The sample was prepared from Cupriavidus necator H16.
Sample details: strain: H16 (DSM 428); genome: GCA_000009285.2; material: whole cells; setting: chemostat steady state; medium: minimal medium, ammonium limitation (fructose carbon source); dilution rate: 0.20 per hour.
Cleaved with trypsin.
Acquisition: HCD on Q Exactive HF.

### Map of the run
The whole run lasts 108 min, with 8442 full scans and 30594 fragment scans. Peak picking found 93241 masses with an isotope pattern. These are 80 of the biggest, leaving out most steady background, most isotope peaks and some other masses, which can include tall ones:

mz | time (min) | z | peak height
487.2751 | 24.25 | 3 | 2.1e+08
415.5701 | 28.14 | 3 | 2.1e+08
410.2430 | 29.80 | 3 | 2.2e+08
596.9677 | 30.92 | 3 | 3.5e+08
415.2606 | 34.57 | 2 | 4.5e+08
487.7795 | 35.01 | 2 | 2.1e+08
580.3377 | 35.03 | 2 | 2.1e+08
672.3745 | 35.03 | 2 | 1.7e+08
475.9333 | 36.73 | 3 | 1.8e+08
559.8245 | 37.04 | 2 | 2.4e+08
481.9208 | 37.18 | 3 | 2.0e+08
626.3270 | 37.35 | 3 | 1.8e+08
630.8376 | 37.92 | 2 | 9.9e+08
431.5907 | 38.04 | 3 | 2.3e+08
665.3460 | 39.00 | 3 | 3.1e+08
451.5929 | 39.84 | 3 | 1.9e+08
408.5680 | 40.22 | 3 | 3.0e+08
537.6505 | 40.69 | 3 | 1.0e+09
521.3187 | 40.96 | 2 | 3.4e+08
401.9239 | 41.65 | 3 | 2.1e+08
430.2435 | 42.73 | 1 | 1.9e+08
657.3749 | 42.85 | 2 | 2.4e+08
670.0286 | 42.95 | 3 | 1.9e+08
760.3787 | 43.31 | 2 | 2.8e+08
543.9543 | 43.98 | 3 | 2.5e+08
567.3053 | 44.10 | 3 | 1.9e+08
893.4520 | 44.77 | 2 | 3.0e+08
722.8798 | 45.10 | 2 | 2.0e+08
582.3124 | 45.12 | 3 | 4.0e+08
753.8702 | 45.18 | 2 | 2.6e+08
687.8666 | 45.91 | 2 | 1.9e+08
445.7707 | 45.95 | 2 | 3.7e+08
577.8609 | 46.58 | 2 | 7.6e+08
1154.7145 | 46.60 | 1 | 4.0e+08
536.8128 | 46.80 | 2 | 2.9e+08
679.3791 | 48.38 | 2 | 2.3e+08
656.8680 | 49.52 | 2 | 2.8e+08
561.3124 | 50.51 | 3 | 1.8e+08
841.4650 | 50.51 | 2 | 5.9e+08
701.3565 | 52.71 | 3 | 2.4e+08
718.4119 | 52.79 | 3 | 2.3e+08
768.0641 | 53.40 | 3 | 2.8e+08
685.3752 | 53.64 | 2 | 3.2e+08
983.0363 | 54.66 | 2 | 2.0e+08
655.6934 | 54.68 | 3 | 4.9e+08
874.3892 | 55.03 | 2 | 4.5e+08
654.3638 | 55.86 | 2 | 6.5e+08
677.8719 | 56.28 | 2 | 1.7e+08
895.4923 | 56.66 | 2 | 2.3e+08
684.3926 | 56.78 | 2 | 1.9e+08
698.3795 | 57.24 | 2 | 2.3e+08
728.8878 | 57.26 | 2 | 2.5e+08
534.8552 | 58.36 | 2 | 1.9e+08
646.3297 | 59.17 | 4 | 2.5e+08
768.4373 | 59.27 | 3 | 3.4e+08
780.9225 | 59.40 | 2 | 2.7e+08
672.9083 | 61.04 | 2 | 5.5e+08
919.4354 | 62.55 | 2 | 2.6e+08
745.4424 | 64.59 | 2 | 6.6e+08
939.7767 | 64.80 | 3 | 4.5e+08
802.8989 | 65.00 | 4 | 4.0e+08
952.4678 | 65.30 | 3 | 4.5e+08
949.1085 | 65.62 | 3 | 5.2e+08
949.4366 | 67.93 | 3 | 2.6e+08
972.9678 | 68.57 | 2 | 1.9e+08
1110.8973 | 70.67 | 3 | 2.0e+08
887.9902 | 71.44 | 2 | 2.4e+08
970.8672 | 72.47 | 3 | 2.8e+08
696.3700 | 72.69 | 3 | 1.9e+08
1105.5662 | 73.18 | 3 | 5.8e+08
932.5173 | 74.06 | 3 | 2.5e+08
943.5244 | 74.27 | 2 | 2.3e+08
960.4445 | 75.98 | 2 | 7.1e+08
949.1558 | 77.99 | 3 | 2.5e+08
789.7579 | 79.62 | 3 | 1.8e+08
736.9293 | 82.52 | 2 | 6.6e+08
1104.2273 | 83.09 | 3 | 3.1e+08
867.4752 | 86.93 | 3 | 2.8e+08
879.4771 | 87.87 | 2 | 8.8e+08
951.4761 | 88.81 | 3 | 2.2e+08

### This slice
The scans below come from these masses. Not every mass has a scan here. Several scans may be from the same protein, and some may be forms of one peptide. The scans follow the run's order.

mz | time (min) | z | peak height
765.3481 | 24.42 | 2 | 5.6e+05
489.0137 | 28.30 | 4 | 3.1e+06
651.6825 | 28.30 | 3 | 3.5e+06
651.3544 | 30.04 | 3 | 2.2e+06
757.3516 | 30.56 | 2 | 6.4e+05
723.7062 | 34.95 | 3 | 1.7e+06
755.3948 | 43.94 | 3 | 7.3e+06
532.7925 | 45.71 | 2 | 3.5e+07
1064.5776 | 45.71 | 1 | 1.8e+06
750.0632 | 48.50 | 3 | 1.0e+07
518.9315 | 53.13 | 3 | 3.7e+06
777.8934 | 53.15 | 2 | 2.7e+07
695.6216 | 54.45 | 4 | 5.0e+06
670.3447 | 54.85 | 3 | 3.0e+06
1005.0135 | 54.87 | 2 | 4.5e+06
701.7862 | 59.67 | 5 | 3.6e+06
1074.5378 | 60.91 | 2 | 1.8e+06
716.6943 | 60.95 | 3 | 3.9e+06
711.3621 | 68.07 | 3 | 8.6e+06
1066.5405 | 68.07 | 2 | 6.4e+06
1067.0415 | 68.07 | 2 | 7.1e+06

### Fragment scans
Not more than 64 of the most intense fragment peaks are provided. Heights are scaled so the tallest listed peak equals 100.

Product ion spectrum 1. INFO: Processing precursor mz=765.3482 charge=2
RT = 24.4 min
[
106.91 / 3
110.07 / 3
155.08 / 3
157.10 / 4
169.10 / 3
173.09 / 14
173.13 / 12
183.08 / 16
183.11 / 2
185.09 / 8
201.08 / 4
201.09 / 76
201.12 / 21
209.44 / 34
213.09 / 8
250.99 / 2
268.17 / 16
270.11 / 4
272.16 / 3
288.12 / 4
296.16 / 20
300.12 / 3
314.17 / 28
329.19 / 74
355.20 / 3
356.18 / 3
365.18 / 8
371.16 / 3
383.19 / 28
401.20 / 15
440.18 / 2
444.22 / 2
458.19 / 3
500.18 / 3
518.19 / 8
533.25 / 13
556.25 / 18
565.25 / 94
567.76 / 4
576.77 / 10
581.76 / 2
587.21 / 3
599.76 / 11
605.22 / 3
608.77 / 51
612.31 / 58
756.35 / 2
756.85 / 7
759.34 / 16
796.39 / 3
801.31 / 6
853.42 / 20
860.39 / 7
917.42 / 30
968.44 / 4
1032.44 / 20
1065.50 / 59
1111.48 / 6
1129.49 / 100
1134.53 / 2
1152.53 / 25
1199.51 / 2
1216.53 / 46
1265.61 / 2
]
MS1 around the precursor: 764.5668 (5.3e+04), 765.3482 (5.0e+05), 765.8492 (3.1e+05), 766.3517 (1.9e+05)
Peptide: EAISPDGTM[Oxidation]PADGPR
P(correct): 99%
Other contenders: none close
Source protein: ABC-type transporter, periplasmic component (H16_A2383, Q0K943)
Identified fragments: int(GP) at 155.08; int(SP-CO) at 157.10; int(PA) at 169.10; a2 at 173.09; int(IS-CO) at 173.13; b2-H2O at 183.08; int(IS-H2O) at 183.11; int(SP) at 185.09; b2 at 201.09; int(IS) at 201.12; int(PD) at 213.09; int(PDG) at 270.11; int(AIS) at 272.16; b3-H2O at 296.16; int(SPD) at 300.12; b3 at 314.17; y3 at 329.19; int(PDGT) at 371.16; b4-H2O at 383.19; b4 at 401.20; y4 at 444.22; int(PDGTM[Oxidation]) at 518.19; y11-CH4SO++ at 533.25; y11-H2O++ at 556.25; y11++ at 565.25; y12-CH4SO++ at 576.77; y12-H2O++ at 599.76; y12++ at 608.77; y6 at 612.31; prec-H2O++ at 756.35; y7 at 759.34; y8-CH4SO at 796.39; y9-CH4SO at 853.42; y8 at 860.39; y9 at 917.42; y10-CH4SO at 968.44; y10 at 1032.44; y11-CH4SO at 1065.50; y11-H2O at 1111.48; y11 at 1129.49; y12-CH4SO at 1152.53; y12-NH3 at 1199.51; y12 at 1216.53; y13-CH4SO at 1265.61

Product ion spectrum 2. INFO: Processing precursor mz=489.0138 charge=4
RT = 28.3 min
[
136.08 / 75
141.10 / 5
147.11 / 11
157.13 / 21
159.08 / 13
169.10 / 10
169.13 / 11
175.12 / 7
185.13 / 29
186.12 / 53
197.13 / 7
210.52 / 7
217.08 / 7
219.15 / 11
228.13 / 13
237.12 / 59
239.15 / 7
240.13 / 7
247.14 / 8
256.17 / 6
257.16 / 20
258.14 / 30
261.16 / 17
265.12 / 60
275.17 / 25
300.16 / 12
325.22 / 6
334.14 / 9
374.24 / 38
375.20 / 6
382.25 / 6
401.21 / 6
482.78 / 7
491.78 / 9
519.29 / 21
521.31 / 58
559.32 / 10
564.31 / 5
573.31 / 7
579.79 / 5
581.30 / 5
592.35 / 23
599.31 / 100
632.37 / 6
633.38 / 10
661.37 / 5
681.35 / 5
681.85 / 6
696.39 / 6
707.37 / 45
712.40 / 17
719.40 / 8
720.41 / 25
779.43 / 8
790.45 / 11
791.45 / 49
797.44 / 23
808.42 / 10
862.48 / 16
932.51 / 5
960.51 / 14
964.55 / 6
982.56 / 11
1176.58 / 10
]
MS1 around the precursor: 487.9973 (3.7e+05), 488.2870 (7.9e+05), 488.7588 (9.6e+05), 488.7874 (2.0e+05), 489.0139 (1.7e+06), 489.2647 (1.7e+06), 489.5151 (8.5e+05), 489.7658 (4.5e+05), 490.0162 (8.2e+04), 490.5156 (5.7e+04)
Peptide: GKPVKLEETYTN[Deamidated]AFVQK
P(correct): 99%
Other contenders: none close
Source protein: ABC-type transporter, periplasmic component (H16_A2383, Q0K943)
Identified fragments: imm. Y at 136.08; y1 at 147.11; b2-NH3 at 169.10; b2 at 186.12; y2-H2O at 257.16; y2-NH3 at 258.14; y4++ at 261.16; y2 at 275.17; int(KPV) at 325.22; int(N[Deamidated]AF) at 334.14; y3 at 374.24; int(FVQ) at 375.20; b4 at 382.25; b9-H2O++ at 482.78; b9++ at 491.78; y4 at 521.31; b10-H2O++ at 564.31; b10++ at 573.31; y5 at 592.35; b12++ at 681.35; b12++ iso1 at 681.85; int(PVKLEE) at 696.39; y6 at 707.37; y7 at 808.42; b9-H2O at 964.55; b9 at 982.56

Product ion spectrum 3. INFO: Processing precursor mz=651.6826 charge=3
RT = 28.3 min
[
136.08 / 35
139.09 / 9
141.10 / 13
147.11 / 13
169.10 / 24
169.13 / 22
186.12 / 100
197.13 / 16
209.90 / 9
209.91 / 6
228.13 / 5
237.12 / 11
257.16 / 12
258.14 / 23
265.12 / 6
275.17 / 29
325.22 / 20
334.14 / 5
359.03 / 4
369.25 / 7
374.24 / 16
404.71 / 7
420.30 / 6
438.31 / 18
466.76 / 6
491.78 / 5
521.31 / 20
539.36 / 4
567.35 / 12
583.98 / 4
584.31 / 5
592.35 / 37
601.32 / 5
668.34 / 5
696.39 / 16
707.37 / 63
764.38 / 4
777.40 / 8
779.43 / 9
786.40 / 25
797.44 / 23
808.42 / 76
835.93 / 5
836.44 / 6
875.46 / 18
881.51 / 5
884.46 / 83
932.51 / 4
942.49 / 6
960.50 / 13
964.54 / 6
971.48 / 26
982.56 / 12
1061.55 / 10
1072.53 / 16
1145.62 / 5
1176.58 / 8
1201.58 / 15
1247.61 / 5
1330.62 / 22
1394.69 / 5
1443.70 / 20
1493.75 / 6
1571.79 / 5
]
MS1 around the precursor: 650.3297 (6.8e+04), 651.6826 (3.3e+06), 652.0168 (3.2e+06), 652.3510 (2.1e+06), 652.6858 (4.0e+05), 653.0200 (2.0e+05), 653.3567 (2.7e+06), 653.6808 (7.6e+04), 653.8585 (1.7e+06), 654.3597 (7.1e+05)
The same neutral mass as scan 2, at another charge and at about the same time. The peaks in common include that scan's b9++, y1, y2, y3, y4, y5, y6 and y7.
Peptide: GKPVKLEETYTN[Deamidated]AFVQK
P(correct): 99%
Other contenders: none close
Source protein: ABC-type transporter, periplasmic component (H16_A2383, Q0K943)
Identified fragments: imm. Y at 136.08; y1 at 147.11; b2-NH3 at 169.10; int(PV-CO) at 169.13; b2 at 186.12; int(PV) at 197.13; int(VQ) at 228.13; int(TY-CO) at 237.12; y2-H2O at 257.16; y2-NH3 at 258.14; int(TY) at 265.12; y2 at 275.17; int(KPV) at 325.22; int(N[Deamidated]AF) at 334.14; y3 at 374.24; y7++ at 404.71; int(PVKL) at 438.31; b9++ at 491.78; y4 at 521.31; int(PVKLE) at 567.35; y5 at 592.35; int(PVKLEE) at 696.39; y6 at 707.37; y13-H2O++ at 777.40; y13++ at 786.40; y7 at 808.42; y14++ at 835.93; y14++ iso1 at 836.44; y15-H2O++ at 875.46; b8 at 881.51; y15++ at 884.46; b9-H2O at 964.54; y8 at 971.48; b9 at 982.56; y9 at 1072.53; b10 at 1145.62; y10 at 1201.58; y11 at 1330.62; y12 at 1443.70; y13 at 1571.79

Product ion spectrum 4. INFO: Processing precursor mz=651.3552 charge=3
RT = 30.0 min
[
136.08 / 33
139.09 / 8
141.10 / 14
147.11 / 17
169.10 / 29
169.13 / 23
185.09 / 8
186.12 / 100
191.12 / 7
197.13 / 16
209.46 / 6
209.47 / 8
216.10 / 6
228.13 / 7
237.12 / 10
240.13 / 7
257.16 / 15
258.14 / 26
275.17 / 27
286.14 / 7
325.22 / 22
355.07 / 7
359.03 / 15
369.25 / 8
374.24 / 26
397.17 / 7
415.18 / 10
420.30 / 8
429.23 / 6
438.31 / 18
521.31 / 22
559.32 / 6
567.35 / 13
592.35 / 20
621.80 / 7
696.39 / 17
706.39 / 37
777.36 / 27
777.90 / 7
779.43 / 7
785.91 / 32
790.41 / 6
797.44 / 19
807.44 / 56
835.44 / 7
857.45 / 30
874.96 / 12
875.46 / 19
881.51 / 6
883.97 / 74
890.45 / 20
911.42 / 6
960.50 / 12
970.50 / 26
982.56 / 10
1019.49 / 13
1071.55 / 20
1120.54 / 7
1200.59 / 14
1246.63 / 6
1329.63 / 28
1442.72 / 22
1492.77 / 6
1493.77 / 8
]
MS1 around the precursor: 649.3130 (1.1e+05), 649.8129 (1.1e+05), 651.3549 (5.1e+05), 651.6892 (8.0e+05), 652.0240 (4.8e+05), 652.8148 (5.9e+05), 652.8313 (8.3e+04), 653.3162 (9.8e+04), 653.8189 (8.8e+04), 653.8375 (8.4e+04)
Against scan 3, the neutral mass is about 0.98 Da lighter. The peaks in common include that scan's b2, b8, b9, y1, y2, y3, y4 and y5. Shifted by that mass: that scan's y6 to 706.39, y7 to 807.44, y8 to 970.50, y9 to 1071.55, y10 to 1200.59.
Peptide: GKPVKLEETYTNAFVQK
P(correct): 99%
Other contenders: none close
Source protein: ABC-type transporter, periplasmic component (H16_A2383, Q0K943)
Identified fragments: imm. Y at 136.08; y1 at 147.11; b2-NH3 at 169.10; int(PV-CO) at 169.13; b2 at 186.12; int(PV) at 197.13; int(TN) at 216.10; int(VQ) at 228.13; y2-H2O at 257.16; y2-NH3 at 258.14; y2 at 275.17; int(KPV) at 325.22; y3 at 374.24; int(PVKL) at 438.31; y4 at 521.31; int(PVKLE) at 567.35; y5 at 592.35; int(PVKLEE) at 696.39; y6 at 706.39; y13++ at 785.91; y7-NH3 at 790.41; y7 at 807.44; y14++ at 835.44; y15-H2O++ at 874.96; y15-NH3++ at 875.46; b8 at 881.51; y15++ at 883.97; y8 at 970.50; b9 at 982.56; y9 at 1071.55; y10 at 1200.59; y11 at 1329.63; y12 at 1442.72

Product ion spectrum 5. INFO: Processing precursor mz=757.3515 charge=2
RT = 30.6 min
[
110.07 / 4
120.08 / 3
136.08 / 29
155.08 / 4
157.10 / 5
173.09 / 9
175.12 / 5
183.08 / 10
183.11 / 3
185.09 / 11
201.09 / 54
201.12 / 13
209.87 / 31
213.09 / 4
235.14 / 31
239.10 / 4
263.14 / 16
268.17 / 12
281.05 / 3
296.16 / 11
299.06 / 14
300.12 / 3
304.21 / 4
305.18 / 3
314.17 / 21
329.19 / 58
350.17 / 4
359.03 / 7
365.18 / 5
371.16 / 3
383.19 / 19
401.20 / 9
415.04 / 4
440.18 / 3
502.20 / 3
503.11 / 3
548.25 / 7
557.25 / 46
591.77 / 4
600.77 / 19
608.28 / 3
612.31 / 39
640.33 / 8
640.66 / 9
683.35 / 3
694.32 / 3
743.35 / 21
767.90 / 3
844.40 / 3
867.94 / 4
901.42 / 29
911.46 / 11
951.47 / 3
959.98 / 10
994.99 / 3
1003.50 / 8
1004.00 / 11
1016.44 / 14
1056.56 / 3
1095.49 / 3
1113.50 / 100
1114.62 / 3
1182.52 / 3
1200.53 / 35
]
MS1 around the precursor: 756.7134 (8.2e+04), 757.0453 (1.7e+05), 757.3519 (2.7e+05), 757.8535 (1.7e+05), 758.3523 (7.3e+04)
Against scan 1, this peptide measures about 15.99 Da lighter. Shared peaks include that scan's b2, b3, b4, y3 and y6. Moved by the same mass: scan 1's y7 to 743.35, y8 to 844.40, y9 to 901.42, y10 to 1016.44, y11 to 1113.50.
Peptide: EAISPDGTMPADGPR
P(correct): 99%
Other contenders: none close
Source protein: ABC-type transporter, periplasmic component (H16_A2383, Q0K943)
Identified fragments: int(GP) at 155.08; int(SP-CO) at 157.10; a2 at 173.09; y1 at 175.12; b2-H2O at 183.08; int(IS-H2O) at 183.11; int(SP) at 185.09; b2 at 201.09; int(IS) at 201.12; int(PD) at 213.09; b3-H2O at 296.16; int(SPD) at 300.12; b3 at 314.17; y3 at 329.19; int(PDGT) at 371.16; b4-H2O at 383.19; b4 at 401.20; int(PDGTM) at 502.20; y11-H2O++ at 548.25; y11++ at 557.25; y12-H2O++ at 591.77; y12++ at 600.77; y6 at 612.31; y7 at 743.35; y8 at 844.40; y9 at 901.42; y10 at 1016.44; y11-H2O at 1095.49; y11 at 1113.50; y12-H2O at 1182.52; y12 at 1200.53

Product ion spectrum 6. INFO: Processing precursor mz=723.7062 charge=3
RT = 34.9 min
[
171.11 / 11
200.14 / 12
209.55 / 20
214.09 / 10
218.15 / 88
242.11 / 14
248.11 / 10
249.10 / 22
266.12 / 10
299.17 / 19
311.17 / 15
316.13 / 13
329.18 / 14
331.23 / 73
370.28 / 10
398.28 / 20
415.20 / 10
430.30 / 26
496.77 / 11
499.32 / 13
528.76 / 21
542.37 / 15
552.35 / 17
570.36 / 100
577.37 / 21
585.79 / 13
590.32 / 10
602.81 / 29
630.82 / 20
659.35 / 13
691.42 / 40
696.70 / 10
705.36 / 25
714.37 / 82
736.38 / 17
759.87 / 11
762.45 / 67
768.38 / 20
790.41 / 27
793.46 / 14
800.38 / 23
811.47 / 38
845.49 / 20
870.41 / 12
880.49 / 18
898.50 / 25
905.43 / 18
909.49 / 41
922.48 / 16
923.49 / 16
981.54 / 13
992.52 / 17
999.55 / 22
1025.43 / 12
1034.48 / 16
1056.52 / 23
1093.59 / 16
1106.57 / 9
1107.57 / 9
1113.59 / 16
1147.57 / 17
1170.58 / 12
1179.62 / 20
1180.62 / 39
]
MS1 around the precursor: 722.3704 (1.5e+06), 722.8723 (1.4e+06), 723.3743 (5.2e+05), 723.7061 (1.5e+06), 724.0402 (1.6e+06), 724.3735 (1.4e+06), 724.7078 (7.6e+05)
Peptide: KIGVTAPGSSTNM[Oxidation]M[Oxidation]ANFVLAK
P(correct): 99%
Other contenders: none close
Source protein: ABC-type transporter, periplasmic component (H16_A2383, Q0K943)
Identified fragments: int(IG) at 171.11; y2-H2O at 200.14; y2 at 218.15; int(PGS) at 242.11; int(GVTA) at 329.18; y3 at 331.23; a4 at 370.28; b4 at 398.28; y4 at 430.30; y9-CH4SO++ at 496.77; b5 at 499.32; y9++ at 528.76; a6 at 542.37; b6-H2O at 552.35; b6 at 570.36; y5 at 577.37; y10++ at 585.79; b13++ at 630.82; y6 at 691.42; y7 at 762.45; y15-CH4SO++ at 768.38; b9-H2O at 793.46; y15++ at 800.38; b9 at 811.47; y8-CH4SO at 845.49; b17++ at 870.41; b10-H2O at 880.49; b10 at 898.50; y8 at 909.49; b11-H2O at 981.54; y9-CH4SO at 992.52; b11 at 999.55; y9 at 1056.52; y10-CH4SO at 1106.57; y10-CH4SO iso1 at 1107.57; b12 at 1113.59

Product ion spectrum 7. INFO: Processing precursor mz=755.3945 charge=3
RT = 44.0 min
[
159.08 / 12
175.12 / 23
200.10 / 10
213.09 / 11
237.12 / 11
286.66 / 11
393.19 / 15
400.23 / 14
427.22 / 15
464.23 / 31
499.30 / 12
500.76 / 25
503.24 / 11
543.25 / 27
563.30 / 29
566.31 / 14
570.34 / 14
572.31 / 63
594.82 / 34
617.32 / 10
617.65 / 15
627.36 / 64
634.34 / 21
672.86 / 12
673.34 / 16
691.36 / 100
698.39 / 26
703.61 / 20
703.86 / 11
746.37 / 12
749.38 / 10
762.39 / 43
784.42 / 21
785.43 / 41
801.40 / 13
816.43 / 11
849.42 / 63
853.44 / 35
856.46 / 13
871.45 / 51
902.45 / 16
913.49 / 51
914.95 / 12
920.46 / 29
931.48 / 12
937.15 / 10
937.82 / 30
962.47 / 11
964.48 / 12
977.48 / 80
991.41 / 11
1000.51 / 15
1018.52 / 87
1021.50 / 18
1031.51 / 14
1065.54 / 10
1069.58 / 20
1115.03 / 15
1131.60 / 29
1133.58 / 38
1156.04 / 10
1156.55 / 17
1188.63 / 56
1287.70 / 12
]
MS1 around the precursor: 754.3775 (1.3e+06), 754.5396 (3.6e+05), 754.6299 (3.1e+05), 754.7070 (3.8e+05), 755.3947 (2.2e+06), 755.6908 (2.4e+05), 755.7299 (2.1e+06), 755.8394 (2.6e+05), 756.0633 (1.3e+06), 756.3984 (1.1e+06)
Peptide: SGLKPSDVSFIGVGASAGAVAAM[Oxidation]R
P(correct): 99%
Other contenders: none close
Source protein: ABC-type transporter, periplasmic component (H16_A2383, Q0K943)
Identified fragments: int(AS) at 159.08; y1 at 175.12; int(AGA) at 200.10; y3 at 393.19; y4-CH4SO at 400.23; b9-H2O++ at 427.22; y4 at 464.23; y5-CH4SO at 499.30; b10-H2O++ at 500.76; y5 at 563.30; b11++ at 566.31; y6-CH4SO at 570.34; b12++ at 594.82; y7-CH4SO at 627.36; y6 at 634.34; b14++ at 672.86; y7 at 691.36; y8-CH4SO at 698.39; y8 at 762.39; b8 at 784.42; y9-CH4SO at 785.43; y9 at 849.42; b9-H2O at 853.44; y10-CH4SO at 856.46; b9 at 871.45; y10-H2O at 902.45; y11-CH4SO at 913.49; y10 at 920.46; y11 at 977.48; b10-H2O at 1000.51; b10 at 1018.52; y13-CH4SO at 1069.58; b11 at 1131.60; y13 at 1133.58; b12 at 1188.63; b13 at 1287.70

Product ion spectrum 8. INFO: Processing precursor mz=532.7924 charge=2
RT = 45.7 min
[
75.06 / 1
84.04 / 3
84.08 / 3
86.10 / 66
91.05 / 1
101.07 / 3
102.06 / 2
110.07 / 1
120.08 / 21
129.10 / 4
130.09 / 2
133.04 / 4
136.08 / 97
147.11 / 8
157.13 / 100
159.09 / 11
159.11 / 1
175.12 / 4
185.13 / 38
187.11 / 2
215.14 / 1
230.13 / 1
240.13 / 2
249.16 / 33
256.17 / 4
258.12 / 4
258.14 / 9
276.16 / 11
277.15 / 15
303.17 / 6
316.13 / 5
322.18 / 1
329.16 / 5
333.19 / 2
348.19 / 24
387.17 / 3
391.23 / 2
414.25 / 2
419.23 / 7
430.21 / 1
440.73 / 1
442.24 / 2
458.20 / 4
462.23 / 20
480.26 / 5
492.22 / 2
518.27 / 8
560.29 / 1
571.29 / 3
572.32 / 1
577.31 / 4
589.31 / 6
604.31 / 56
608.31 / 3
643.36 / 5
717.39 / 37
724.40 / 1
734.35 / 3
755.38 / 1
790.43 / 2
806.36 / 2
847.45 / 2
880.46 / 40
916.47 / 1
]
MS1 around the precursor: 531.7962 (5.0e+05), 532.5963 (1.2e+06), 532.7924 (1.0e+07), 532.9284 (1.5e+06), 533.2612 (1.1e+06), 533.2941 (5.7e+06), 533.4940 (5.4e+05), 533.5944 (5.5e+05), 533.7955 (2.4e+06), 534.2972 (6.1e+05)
Peptide: ALYLAAWEK
P(correct): 99%
Other contenders: none close
Source protein: ABC-type transporter, periplasmic component (H16_A2383, Q0K943)
Identified fragments: imm. E-H2O at 84.04; imm. K-NH3 at 84.08; imm. L/I at 86.10; imm. E at 102.06; y1-H2O at 129.10; y1-NH3 at 130.09; imm. Y at 136.08; y1 at 147.11; a2 at 157.13; imm. W at 159.09; b2 at 185.13; int(AW-CO) at 230.13; int(LY-CO) at 249.16; int(LAA) at 256.17; int(AW) at 258.12; y2-H2O at 258.14; y2 at 276.16; int(LY) at 277.15; int(WE) at 316.13; int(AAW) at 329.16; b3 at 348.19; int(AWE) at 387.17; int(YLAA) at 419.23; y7++ at 440.73; int(LAAW) at 442.24; int(AAWE) at 458.20; y3 at 462.23; y5 at 604.31; y6 at 717.39; y7 at 880.46

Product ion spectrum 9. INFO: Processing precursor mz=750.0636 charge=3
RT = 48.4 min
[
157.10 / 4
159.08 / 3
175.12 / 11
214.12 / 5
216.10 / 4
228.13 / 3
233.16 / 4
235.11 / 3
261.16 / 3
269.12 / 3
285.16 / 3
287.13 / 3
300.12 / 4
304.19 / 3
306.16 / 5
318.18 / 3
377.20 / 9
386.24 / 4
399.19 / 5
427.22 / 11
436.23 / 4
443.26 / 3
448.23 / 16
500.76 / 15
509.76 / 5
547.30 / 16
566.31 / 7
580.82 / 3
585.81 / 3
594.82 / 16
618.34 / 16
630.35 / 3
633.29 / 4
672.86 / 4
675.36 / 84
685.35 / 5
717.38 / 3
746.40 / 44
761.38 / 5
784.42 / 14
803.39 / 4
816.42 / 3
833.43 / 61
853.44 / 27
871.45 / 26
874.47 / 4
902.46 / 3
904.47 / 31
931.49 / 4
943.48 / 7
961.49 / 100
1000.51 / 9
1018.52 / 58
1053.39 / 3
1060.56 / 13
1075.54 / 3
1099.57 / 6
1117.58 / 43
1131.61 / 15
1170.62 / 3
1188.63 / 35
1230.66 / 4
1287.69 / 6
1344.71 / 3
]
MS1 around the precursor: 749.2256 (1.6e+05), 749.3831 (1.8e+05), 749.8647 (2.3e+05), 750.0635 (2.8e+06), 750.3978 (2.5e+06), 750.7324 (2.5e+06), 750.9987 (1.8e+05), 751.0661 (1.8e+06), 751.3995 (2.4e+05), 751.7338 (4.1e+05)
Relative to scan 7, the neutral mass is about 15.99 Da lighter. The peaks in common include scan 7's b10, b11, b11++, b12, b12++, b13, b14++ and y1. Shifted by that mass: scan 7's y3 to 377.20, y4 to 448.23, y5 to 547.30, y6 to 618.34, y7 to 675.36.
Peptide: SGLKPSDVSFIGVGASAGAVAAMR
P(correct): 99%
Other contenders: none close
Source protein: ABC-type transporter, periplasmic component (H16_A2383, Q0K943)
Identified fragments: int(GV) at 157.10; int(AS) at 159.08; y1 at 175.12; int(GVG) at 214.12; int(GAS) at 216.10; int(VGA) at 228.13; int(FI-CO) at 233.16; int(SF) at 235.11; int(FI) at 261.16; int(GVGA) at 285.16; int(GASA) at 287.13; int(PSD) at 300.12; y2 at 306.16; int(FIG) at 318.18; y3 at 377.20; b4 at 386.24; int(PSDV) at 399.19; b9-H2O++ at 427.22; b9++ at 436.23; y4 at 448.23; b10-H2O++ at 500.76; b10++ at 509.76; y5 at 547.30; b11++ at 566.31; b12-H2O++ at 585.81; b12++ at 594.82; y6 at 618.34; int(PSDVSF) at 633.29; b14++ at 672.86; y7 at 675.36; b7 at 685.35; y8 at 746.40; b8 at 784.42; y9 at 833.43; b9-H2O at 853.44; b9 at 871.45; y10 at 904.47; y11-H2O at 943.48; y11 at 961.49; b10-H2O at 1000.51; b10 at 1018.52; y12 at 1060.56; y13-H2O at 1099.57; y13 at 1117.58; b11 at 1131.61; b12-H2O at 1170.62; b12 at 1188.63; y14 at 1230.66; b13 at 1287.69; b14 at 1344.71

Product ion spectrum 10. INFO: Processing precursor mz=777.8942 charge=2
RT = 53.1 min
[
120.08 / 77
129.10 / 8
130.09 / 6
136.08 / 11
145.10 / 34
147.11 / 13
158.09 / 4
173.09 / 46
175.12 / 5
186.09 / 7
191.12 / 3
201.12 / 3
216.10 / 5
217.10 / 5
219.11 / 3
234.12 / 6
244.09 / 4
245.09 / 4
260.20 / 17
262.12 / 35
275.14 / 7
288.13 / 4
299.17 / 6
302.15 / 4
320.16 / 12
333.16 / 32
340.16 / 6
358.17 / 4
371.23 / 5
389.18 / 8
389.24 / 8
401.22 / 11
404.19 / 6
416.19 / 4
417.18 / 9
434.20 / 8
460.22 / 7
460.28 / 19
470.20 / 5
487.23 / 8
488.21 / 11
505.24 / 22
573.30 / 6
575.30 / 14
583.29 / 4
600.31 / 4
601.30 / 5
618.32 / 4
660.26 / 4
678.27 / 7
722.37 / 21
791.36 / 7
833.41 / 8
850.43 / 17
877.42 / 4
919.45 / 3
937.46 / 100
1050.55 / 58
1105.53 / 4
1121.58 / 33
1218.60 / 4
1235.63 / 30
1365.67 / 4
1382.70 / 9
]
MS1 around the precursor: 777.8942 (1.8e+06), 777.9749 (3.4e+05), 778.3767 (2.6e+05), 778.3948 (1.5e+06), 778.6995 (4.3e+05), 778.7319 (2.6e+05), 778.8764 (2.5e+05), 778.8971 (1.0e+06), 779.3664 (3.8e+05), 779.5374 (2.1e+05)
Peptide: TAFNALSQFDAELK
P(correct): 99%
Other contenders: none close
Source protein: ABC-type transporter, periplasmic component (H16_A2383, Q0K943)
Identified fragments: imm. F at 120.08; y1-H2O at 129.10; y1-NH3 at 130.09; a2 at 145.10; y1 at 147.11; int(NA-CO) at 158.09; b2 at 173.09; int(NA) at 186.09; int(AF-CO) at 191.12; int(LS) at 201.12; int(SQ) at 216.10; int(AF) at 219.11; int(FN-CO) at 234.12; y2 at 260.20; int(FN) at 262.12; int(NAL) at 299.17; b3-H2O at 302.15; b3 at 320.16; int(AFN) at 333.16; y3-H2O at 371.23; y3 at 389.24; int(AFNA) at 404.19; b4-H2O at 416.19; b4-NH3 at 417.18; b4 at 434.20; y4 at 460.28; b5-H2O at 487.23; b5-NH3 at 488.21; b5 at 505.24; y5 at 575.30; b6-H2O at 600.31; b6-NH3 at 601.30; b6 at 618.32; y6 at 722.37; y7 at 850.43; y8-H2O at 919.45; y8 at 937.46; y9 at 1050.55; y10 at 1121.58; y11-NH3 at 1218.60; y11 at 1235.63; y12-NH3 at 1365.67; y12 at 1382.70

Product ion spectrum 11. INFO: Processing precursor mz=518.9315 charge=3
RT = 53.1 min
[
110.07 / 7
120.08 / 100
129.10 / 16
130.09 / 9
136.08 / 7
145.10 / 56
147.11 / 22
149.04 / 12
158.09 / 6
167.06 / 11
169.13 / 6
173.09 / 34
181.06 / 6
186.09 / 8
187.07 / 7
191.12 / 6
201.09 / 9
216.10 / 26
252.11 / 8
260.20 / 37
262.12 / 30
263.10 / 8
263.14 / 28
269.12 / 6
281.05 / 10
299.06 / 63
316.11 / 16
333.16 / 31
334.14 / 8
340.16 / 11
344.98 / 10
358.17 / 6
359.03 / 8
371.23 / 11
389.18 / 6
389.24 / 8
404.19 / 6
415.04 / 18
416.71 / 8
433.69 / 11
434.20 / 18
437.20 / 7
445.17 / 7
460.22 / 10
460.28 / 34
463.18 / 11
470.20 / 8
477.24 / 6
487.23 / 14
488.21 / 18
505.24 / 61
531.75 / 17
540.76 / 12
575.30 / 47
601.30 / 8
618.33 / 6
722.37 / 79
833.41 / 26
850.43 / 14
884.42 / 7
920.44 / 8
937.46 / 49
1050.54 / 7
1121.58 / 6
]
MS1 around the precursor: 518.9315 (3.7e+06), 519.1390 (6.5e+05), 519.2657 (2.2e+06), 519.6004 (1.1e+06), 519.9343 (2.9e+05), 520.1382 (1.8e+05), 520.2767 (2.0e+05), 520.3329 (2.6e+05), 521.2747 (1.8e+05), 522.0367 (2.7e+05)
Same neutral mass as scan 10, at another charge and at about the same time. The peaks in common include that scan's y3, y4, y5, y6, y7, y8, y9 and y10.
Peptide: TAFNALSQFDAELK
P(correct): 99%
Other contenders: none close
Source protein: ABC-type transporter, periplasmic component (H16_A2383, Q0K943)
Identified fragments: imm. F at 120.08; y1-H2O at 129.10; y1-NH3 at 130.09; a2 at 145.10; y1 at 147.11; int(NA-CO) at 158.09; b2 at 173.09; int(NA) at 186.09; int(DA) at 187.07; int(AE) at 201.09; int(SQ) at 216.10; y2 at 260.20; int(FN) at 262.12; int(FD) at 263.10; int(DAE) at 316.11; int(AFN) at 333.16; int(FDA) at 334.14; y3-H2O at 371.23; y3 at 389.24; int(AFNA) at 404.19; y7-H2O++ at 416.71; b4 at 434.20; y4 at 460.28; int(FDAE) at 463.18; a5 at 477.24; b5-H2O at 487.23; b5-NH3 at 488.21; b5 at 505.24; y5 at 575.30; b6-NH3 at 601.30; b6 at 618.33; y6 at 722.37; y7 at 850.43; y8-NH3 at 920.44; y8 at 937.46; y9 at 1050.54; y10 at 1121.58

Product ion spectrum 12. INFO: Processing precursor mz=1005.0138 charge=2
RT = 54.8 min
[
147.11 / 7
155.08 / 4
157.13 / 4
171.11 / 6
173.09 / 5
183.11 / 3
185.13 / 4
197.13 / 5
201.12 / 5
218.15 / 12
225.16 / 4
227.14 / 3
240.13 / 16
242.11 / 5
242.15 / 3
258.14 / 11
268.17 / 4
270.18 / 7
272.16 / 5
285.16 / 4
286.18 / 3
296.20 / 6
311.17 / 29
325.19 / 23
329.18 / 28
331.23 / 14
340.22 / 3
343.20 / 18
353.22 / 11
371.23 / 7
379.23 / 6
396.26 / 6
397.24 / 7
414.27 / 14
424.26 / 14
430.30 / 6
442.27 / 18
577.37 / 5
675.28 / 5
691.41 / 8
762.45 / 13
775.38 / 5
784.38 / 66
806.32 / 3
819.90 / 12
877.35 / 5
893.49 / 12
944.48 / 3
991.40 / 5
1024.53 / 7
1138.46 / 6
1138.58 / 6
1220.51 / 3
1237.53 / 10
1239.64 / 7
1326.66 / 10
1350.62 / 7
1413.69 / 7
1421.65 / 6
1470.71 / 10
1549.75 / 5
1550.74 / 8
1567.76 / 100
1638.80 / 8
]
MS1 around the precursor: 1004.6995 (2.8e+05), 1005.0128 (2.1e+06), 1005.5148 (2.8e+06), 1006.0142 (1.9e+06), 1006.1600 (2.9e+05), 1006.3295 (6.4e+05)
Compared with scan 6, the neutral mass is about 160.08 Da lighter. Recurring here: that scan's y2, y3, y4, y5, y6 and y7.
Peptide: IGVTAPGSSTNMMANFVLAK
P(correct): 99%
Other contenders: none close
Source protein: ABC-type transporter, periplasmic component (H16_A2383, Q0K943)
Identified fragments: y1 at 147.11; int(PG) at 155.08; int(LA-CO) at 157.13; b2 at 171.11; int(TA) at 173.09; int(LA) at 185.13; y2-NH3 at 201.12; y2 at 218.15; int(GVT-H2O) at 240.13; int(PGS) at 242.11; int(GVT) at 258.14; b3 at 270.18; int(VTA) at 272.16; int(GVTA) at 329.18; y3 at 331.23; b4-H2O at 353.22; b4 at 371.23; a5 at 414.27; b5-H2O at 424.26; y4 at 430.30; b5 at 442.27; y5 at 577.37; y6 at 691.41; y7 at 762.45; y15-H2O++ at 775.38; y15++ at 784.38; y16++ at 819.90; y8 at 893.49; y9 at 1024.53; y10 at 1138.58; y12 at 1326.66; y13 at 1413.69; y14 at 1470.71; y15-H2O at 1549.75; y15-NH3 at 1550.74; y15 at 1567.76; y16 at 1638.80

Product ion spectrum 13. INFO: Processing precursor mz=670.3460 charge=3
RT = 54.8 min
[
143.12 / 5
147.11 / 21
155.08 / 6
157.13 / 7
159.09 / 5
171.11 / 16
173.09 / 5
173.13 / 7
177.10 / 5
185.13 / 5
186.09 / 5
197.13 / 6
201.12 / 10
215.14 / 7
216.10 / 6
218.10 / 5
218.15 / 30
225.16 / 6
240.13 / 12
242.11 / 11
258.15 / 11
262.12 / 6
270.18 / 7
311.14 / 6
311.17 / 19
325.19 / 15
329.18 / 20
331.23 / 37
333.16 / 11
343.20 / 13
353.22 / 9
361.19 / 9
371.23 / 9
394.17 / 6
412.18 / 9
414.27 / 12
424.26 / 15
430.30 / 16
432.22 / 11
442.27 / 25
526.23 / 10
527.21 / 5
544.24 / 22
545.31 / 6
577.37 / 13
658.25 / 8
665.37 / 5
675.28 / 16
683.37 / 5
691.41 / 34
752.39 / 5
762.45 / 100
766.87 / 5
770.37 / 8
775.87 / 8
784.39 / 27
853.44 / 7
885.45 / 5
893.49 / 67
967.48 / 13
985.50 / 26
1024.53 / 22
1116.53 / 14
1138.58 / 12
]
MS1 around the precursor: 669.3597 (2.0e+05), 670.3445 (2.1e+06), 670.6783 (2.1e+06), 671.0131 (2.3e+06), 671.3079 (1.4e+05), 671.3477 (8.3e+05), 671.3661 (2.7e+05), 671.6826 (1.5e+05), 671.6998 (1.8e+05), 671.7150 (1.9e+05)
Same neutral mass as scan 12, in a different charge state and at about the same time. Shared peaks include that scan's y4, y5, y6, y7, y8, y9, y10 and y15++.
Peptide: IGVTAPGSSTNMMANFVLAK
P(correct): 99%
Other contenders: none close
Source protein: ABC-type transporter, periplasmic component (H16_A2383, Q0K943)
Identified fragments: a2 at 143.12; y1 at 147.11; int(PG) at 155.08; int(LA-CO) at 157.13; b2 at 171.11; int(TA) at 173.09; int(LA) at 185.13; int(AN) at 186.09; y2-NH3 at 201.12; int(TN) at 216.10; y2 at 218.15; int(GVT-H2O) at 240.13; int(PGS) at 242.11; int(GVT) at 258.15; int(NF) at 262.12; b3 at 270.18; int(GVTA) at 329.18; y3 at 331.23; int(ANF) at 333.16; b4-H2O at 353.22; int(NFV) at 361.19; b4 at 371.23; a5 at 414.27; b5-H2O at 424.26; y4 at 430.30; int(ANFV) at 432.22; b5 at 442.27; int(PGSSTN) at 544.24; y5 at 577.37; b8-H2O at 665.37; b8 at 683.37; y6 at 691.41; b9-H2O at 752.39; y7 at 762.45; y15-NH3++ at 775.87; y15++ at 784.39; b10-H2O at 853.44; y8 at 893.49; b11-H2O at 967.48; b11 at 985.50; y9 at 1024.53; b12 at 1116.53; y10 at 1138.58

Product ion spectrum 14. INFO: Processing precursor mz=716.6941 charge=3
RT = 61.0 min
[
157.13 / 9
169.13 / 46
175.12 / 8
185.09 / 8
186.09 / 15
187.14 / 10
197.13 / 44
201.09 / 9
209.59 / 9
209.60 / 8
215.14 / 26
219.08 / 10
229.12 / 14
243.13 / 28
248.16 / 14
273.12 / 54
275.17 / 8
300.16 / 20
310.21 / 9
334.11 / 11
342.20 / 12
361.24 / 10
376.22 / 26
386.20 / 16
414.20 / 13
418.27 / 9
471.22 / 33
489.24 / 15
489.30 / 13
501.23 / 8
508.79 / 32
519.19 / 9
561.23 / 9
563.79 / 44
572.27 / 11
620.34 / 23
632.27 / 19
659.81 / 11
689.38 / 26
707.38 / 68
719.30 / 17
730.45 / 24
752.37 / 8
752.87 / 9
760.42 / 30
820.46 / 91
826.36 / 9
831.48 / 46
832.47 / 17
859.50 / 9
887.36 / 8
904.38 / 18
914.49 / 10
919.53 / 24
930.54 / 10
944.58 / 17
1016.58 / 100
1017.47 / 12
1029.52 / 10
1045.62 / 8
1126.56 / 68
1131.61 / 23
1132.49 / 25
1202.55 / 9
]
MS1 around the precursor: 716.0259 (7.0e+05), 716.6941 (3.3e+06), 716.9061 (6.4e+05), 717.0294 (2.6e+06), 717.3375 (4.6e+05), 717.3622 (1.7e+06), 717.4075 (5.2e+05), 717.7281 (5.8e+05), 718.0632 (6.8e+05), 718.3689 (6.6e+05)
Peptide: SGQIDAM[Oxidation]ANLDPVISMLTQK
P(correct): 99%
Other contenders: none close
Source protein: ABC-type transporter, periplasmic component (H16_A2383, Q0K943)
Identified fragments: int(PV-CO) at 169.13; int(GQ) at 186.09; int(LT-CO) at 187.14; int(PV) at 197.13; int(LT) at 215.14; int(AM[Oxidation]) at 219.08; int(ID) at 229.12; b3 at 273.12; y2 at 275.17; int(IDA) at 300.16; int(PVI) at 310.21; int(DAM[Oxidation]) at 334.11; y3 at 376.22; b4 at 386.20; int(GQID) at 414.20; y4 at 489.30; b5 at 501.23; y9++ at 508.79; b6 at 572.27; y5 at 620.34; y6 at 707.38; b7 at 719.30; y7 at 820.46; b9-NH3 at 887.36; b9 at 904.38; y8 at 919.53; y9 at 1016.58; b10 at 1017.47; y10 at 1131.61; b11 at 1132.49

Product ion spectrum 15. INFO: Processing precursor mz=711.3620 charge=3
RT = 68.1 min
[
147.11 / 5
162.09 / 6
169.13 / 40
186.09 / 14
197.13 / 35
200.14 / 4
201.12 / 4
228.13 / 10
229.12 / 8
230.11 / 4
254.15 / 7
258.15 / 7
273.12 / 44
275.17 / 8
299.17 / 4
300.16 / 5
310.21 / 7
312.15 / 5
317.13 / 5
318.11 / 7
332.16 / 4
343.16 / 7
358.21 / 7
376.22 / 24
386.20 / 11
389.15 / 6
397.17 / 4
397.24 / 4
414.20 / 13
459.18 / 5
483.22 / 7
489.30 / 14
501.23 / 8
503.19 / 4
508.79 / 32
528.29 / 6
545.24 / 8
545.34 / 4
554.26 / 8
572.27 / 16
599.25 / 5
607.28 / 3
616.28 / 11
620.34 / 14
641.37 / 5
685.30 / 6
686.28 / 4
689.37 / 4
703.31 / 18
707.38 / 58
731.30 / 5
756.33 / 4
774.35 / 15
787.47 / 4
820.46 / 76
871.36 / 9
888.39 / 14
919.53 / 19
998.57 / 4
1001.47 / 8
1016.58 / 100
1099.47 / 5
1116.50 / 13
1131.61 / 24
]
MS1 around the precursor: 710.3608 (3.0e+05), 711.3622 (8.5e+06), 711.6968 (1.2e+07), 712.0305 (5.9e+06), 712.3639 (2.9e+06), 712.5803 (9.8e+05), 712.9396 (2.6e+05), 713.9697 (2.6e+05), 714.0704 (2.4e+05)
Relative to scan 14, the neutral mass is about 16.00 Da lighter. Recurring here: that scan's y4, y5, y6, y7, y8, y9, y9++ and y10. Moved by the same mass: that scan's b7 to 703.31, b9 to 888.39, b10 to 1001.47, b11 to 1116.50.
Peptide: SGQIDAMANLDPVISMLTQK
P(correct): 99%
Other contenders: none close
Source protein: ABC-type transporter, periplasmic component (H16_A2383, Q0K943)
Identified fragments: y1 at 147.11; int(PV-CO) at 169.13; int(GQ) at 186.09; int(PV) at 197.13; int(NL-CO) at 200.14; int(IS) at 201.12; int(NL) at 228.13; int(ID) at 229.12; int(TQ) at 230.11; y2-NH3 at 258.15; b3 at 273.12; y2 at 275.17; int(GQI) at 299.17; int(IDA) at 300.16; int(PVI) at 310.21; int(DPV) at 312.15; int(MAN) at 317.13; int(DAM) at 318.11; int(ISM) at 332.16; int(NLD) at 343.16; y3-H2O at 358.21; y3 at 376.22; b4 at 386.20; int(DAMA) at 389.15; int(PVIS) at 397.24; int(GQID) at 414.20; b5-H2O at 483.22; y4 at 489.30; b5 at 501.23; y9++ at 508.79; int(PVISM) at 528.29; b6-H2O at 554.26; b6 at 572.27; y5 at 620.34; int(PVISML) at 641.37; b7-H2O at 685.30; b7-NH3 at 686.28; y6-H2O at 689.37; b7 at 703.31; y6 at 707.38; b8-H2O at 756.33; b8 at 774.35; y7 at 820.46; b9-NH3 at 871.36; b9 at 888.39; y8 at 919.53; y9-H2O at 998.57; b10 at 1001.47; y9 at 1016.58; b11-NH3 at 1099.47; b11 at 1116.50; y10 at 1131.61

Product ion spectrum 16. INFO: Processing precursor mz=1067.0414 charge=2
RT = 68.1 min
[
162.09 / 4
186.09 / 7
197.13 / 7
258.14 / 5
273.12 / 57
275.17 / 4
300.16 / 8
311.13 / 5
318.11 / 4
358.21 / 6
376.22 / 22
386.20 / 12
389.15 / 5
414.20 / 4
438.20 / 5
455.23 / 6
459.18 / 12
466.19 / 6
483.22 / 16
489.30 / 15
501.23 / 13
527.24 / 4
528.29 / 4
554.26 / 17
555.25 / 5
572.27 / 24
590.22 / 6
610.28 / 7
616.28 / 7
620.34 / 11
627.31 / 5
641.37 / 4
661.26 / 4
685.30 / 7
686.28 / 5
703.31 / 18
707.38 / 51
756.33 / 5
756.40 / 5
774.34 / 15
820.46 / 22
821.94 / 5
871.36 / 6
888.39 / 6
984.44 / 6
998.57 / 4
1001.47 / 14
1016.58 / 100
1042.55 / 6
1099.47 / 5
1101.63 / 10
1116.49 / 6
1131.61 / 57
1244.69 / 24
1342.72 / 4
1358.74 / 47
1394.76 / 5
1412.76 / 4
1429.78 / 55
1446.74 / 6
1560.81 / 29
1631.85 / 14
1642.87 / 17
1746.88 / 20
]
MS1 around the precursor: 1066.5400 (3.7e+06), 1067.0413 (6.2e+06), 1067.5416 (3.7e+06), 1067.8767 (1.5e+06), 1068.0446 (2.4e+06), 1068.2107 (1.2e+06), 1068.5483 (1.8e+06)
Peptide: SGQIDAMANLDPVISMLTQK via the M+1 peak
P(correct): 99%
Other contenders: none close
Source protein: ABC-type transporter, periplasmic component (H16_A2383, Q0K943)
Identified fragments: int(GQ) at 186.09; int(PV) at 197.13; y2-NH3 at 258.14; b3 at 273.12; y2 at 275.17; int(IDA) at 300.16; int(DAM) at 318.11; y3-H2O at 358.21; y3 at 376.22; b4 at 386.20; int(DAMA) at 389.15; int(GQID) at 414.20; b5-H2O at 483.22; y4 at 489.30; b5 at 501.23; int(PVISM) at 528.29; b6-H2O at 554.26; b6 at 572.27; y5 at 620.34; int(PVISML) at 641.37; b7-H2O at 685.30; b7-NH3 at 686.28; b7 at 703.31; y6 at 707.38; b8-H2O at 756.33; b8 at 774.34; y7 at 820.46; b9-NH3 at 871.36; b9 at 888.39; b10-NH3 at 984.44; y9-H2O at 998.57; b10 at 1001.47; y9 at 1016.58; b11-NH3 at 1099.47; b11 at 1116.49; y10 at 1131.61; y11 at 1244.69; y12 at 1358.74; y13-NH3 at 1412.76; y13 at 1429.78; y14 at 1560.81; y15 at 1631.85; y16 at 1746.88

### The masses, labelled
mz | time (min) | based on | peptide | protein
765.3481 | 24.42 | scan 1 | EAISPDGTM[Oxidation]PADGPR | ABC-type transporter, periplasmic component (Q0K943)
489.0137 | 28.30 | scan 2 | GKPVKLEETYTN[Deamidated]AFVQK | ABC-type transporter, periplasmic component (Q0K943)
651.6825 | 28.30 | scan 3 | GKPVKLEETYTN[Deamidated]AFVQK | ABC-type transporter, periplasmic component (Q0K943)
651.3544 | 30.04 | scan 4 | GKPVKLEETYTNAFVQK | ABC-type transporter, periplasmic component (Q0K943)
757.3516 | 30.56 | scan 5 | EAISPDGTMPADGPR | ABC-type transporter, periplasmic component (Q0K943)
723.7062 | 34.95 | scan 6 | KIGVTAPGSSTNM[Oxidation]M[Oxidation]ANFVLAK | ABC-type transporter, periplasmic component (Q0K943)
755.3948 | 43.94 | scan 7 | SGLKPSDVSFIGVGASAGAVAAM[Oxidation]R | ABC-type transporter, periplasmic component (Q0K943)
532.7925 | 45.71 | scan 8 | ALYLAAWEK | ABC-type transporter, periplasmic component (Q0K943)
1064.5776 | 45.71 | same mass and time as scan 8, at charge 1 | ALYLAAWEK | ABC-type transporter, periplasmic component (Q0K943)
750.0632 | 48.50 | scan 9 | SGLKPSDVSFIGVGASAGAVAAMR | ABC-type transporter, periplasmic component (Q0K943)
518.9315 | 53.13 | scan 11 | TAFNALSQFDAELK | ABC-type transporter, periplasmic component (Q0K943)
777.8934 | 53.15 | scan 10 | TAFNALSQFDAELK | ABC-type transporter, periplasmic component (Q0K943)
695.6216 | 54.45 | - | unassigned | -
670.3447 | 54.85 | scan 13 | IGVTAPGSSTNMMANFVLAK | ABC-type transporter, periplasmic component (Q0K943)
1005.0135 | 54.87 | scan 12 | IGVTAPGSSTNMMANFVLAK | ABC-type transporter, periplasmic component (Q0K943)
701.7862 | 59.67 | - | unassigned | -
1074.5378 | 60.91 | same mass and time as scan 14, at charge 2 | SGQIDAM[Oxidation]ANLDPVISMLTQK | ABC-type transporter, periplasmic component (Q0K943)
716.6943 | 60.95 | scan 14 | SGQIDAM[Oxidation]ANLDPVISMLTQK | ABC-type transporter, periplasmic component (Q0K943)
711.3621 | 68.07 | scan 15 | SGQIDAMANLDPVISMLTQK | ABC-type transporter, periplasmic component (Q0K943)
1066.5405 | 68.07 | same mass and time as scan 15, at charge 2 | SGQIDAMANLDPVISMLTQK | ABC-type transporter, periplasmic component (Q0K943)
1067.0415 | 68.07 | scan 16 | SGQIDAMANLDPVISMLTQK via the M+1 peak | ABC-type transporter, periplasmic component (Q0K943)

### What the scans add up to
- Scans 1, 2, 3, 4, 5, 6, 7, 8, 9, 10, 11, 12, 13, 14, 15 and 16: 8 peptides of ABC-type transporter, periplasmic component (H16_A2383, Q0K943). These scans cover residues 143-207, 285-293 and 296-341 of its 347 residues.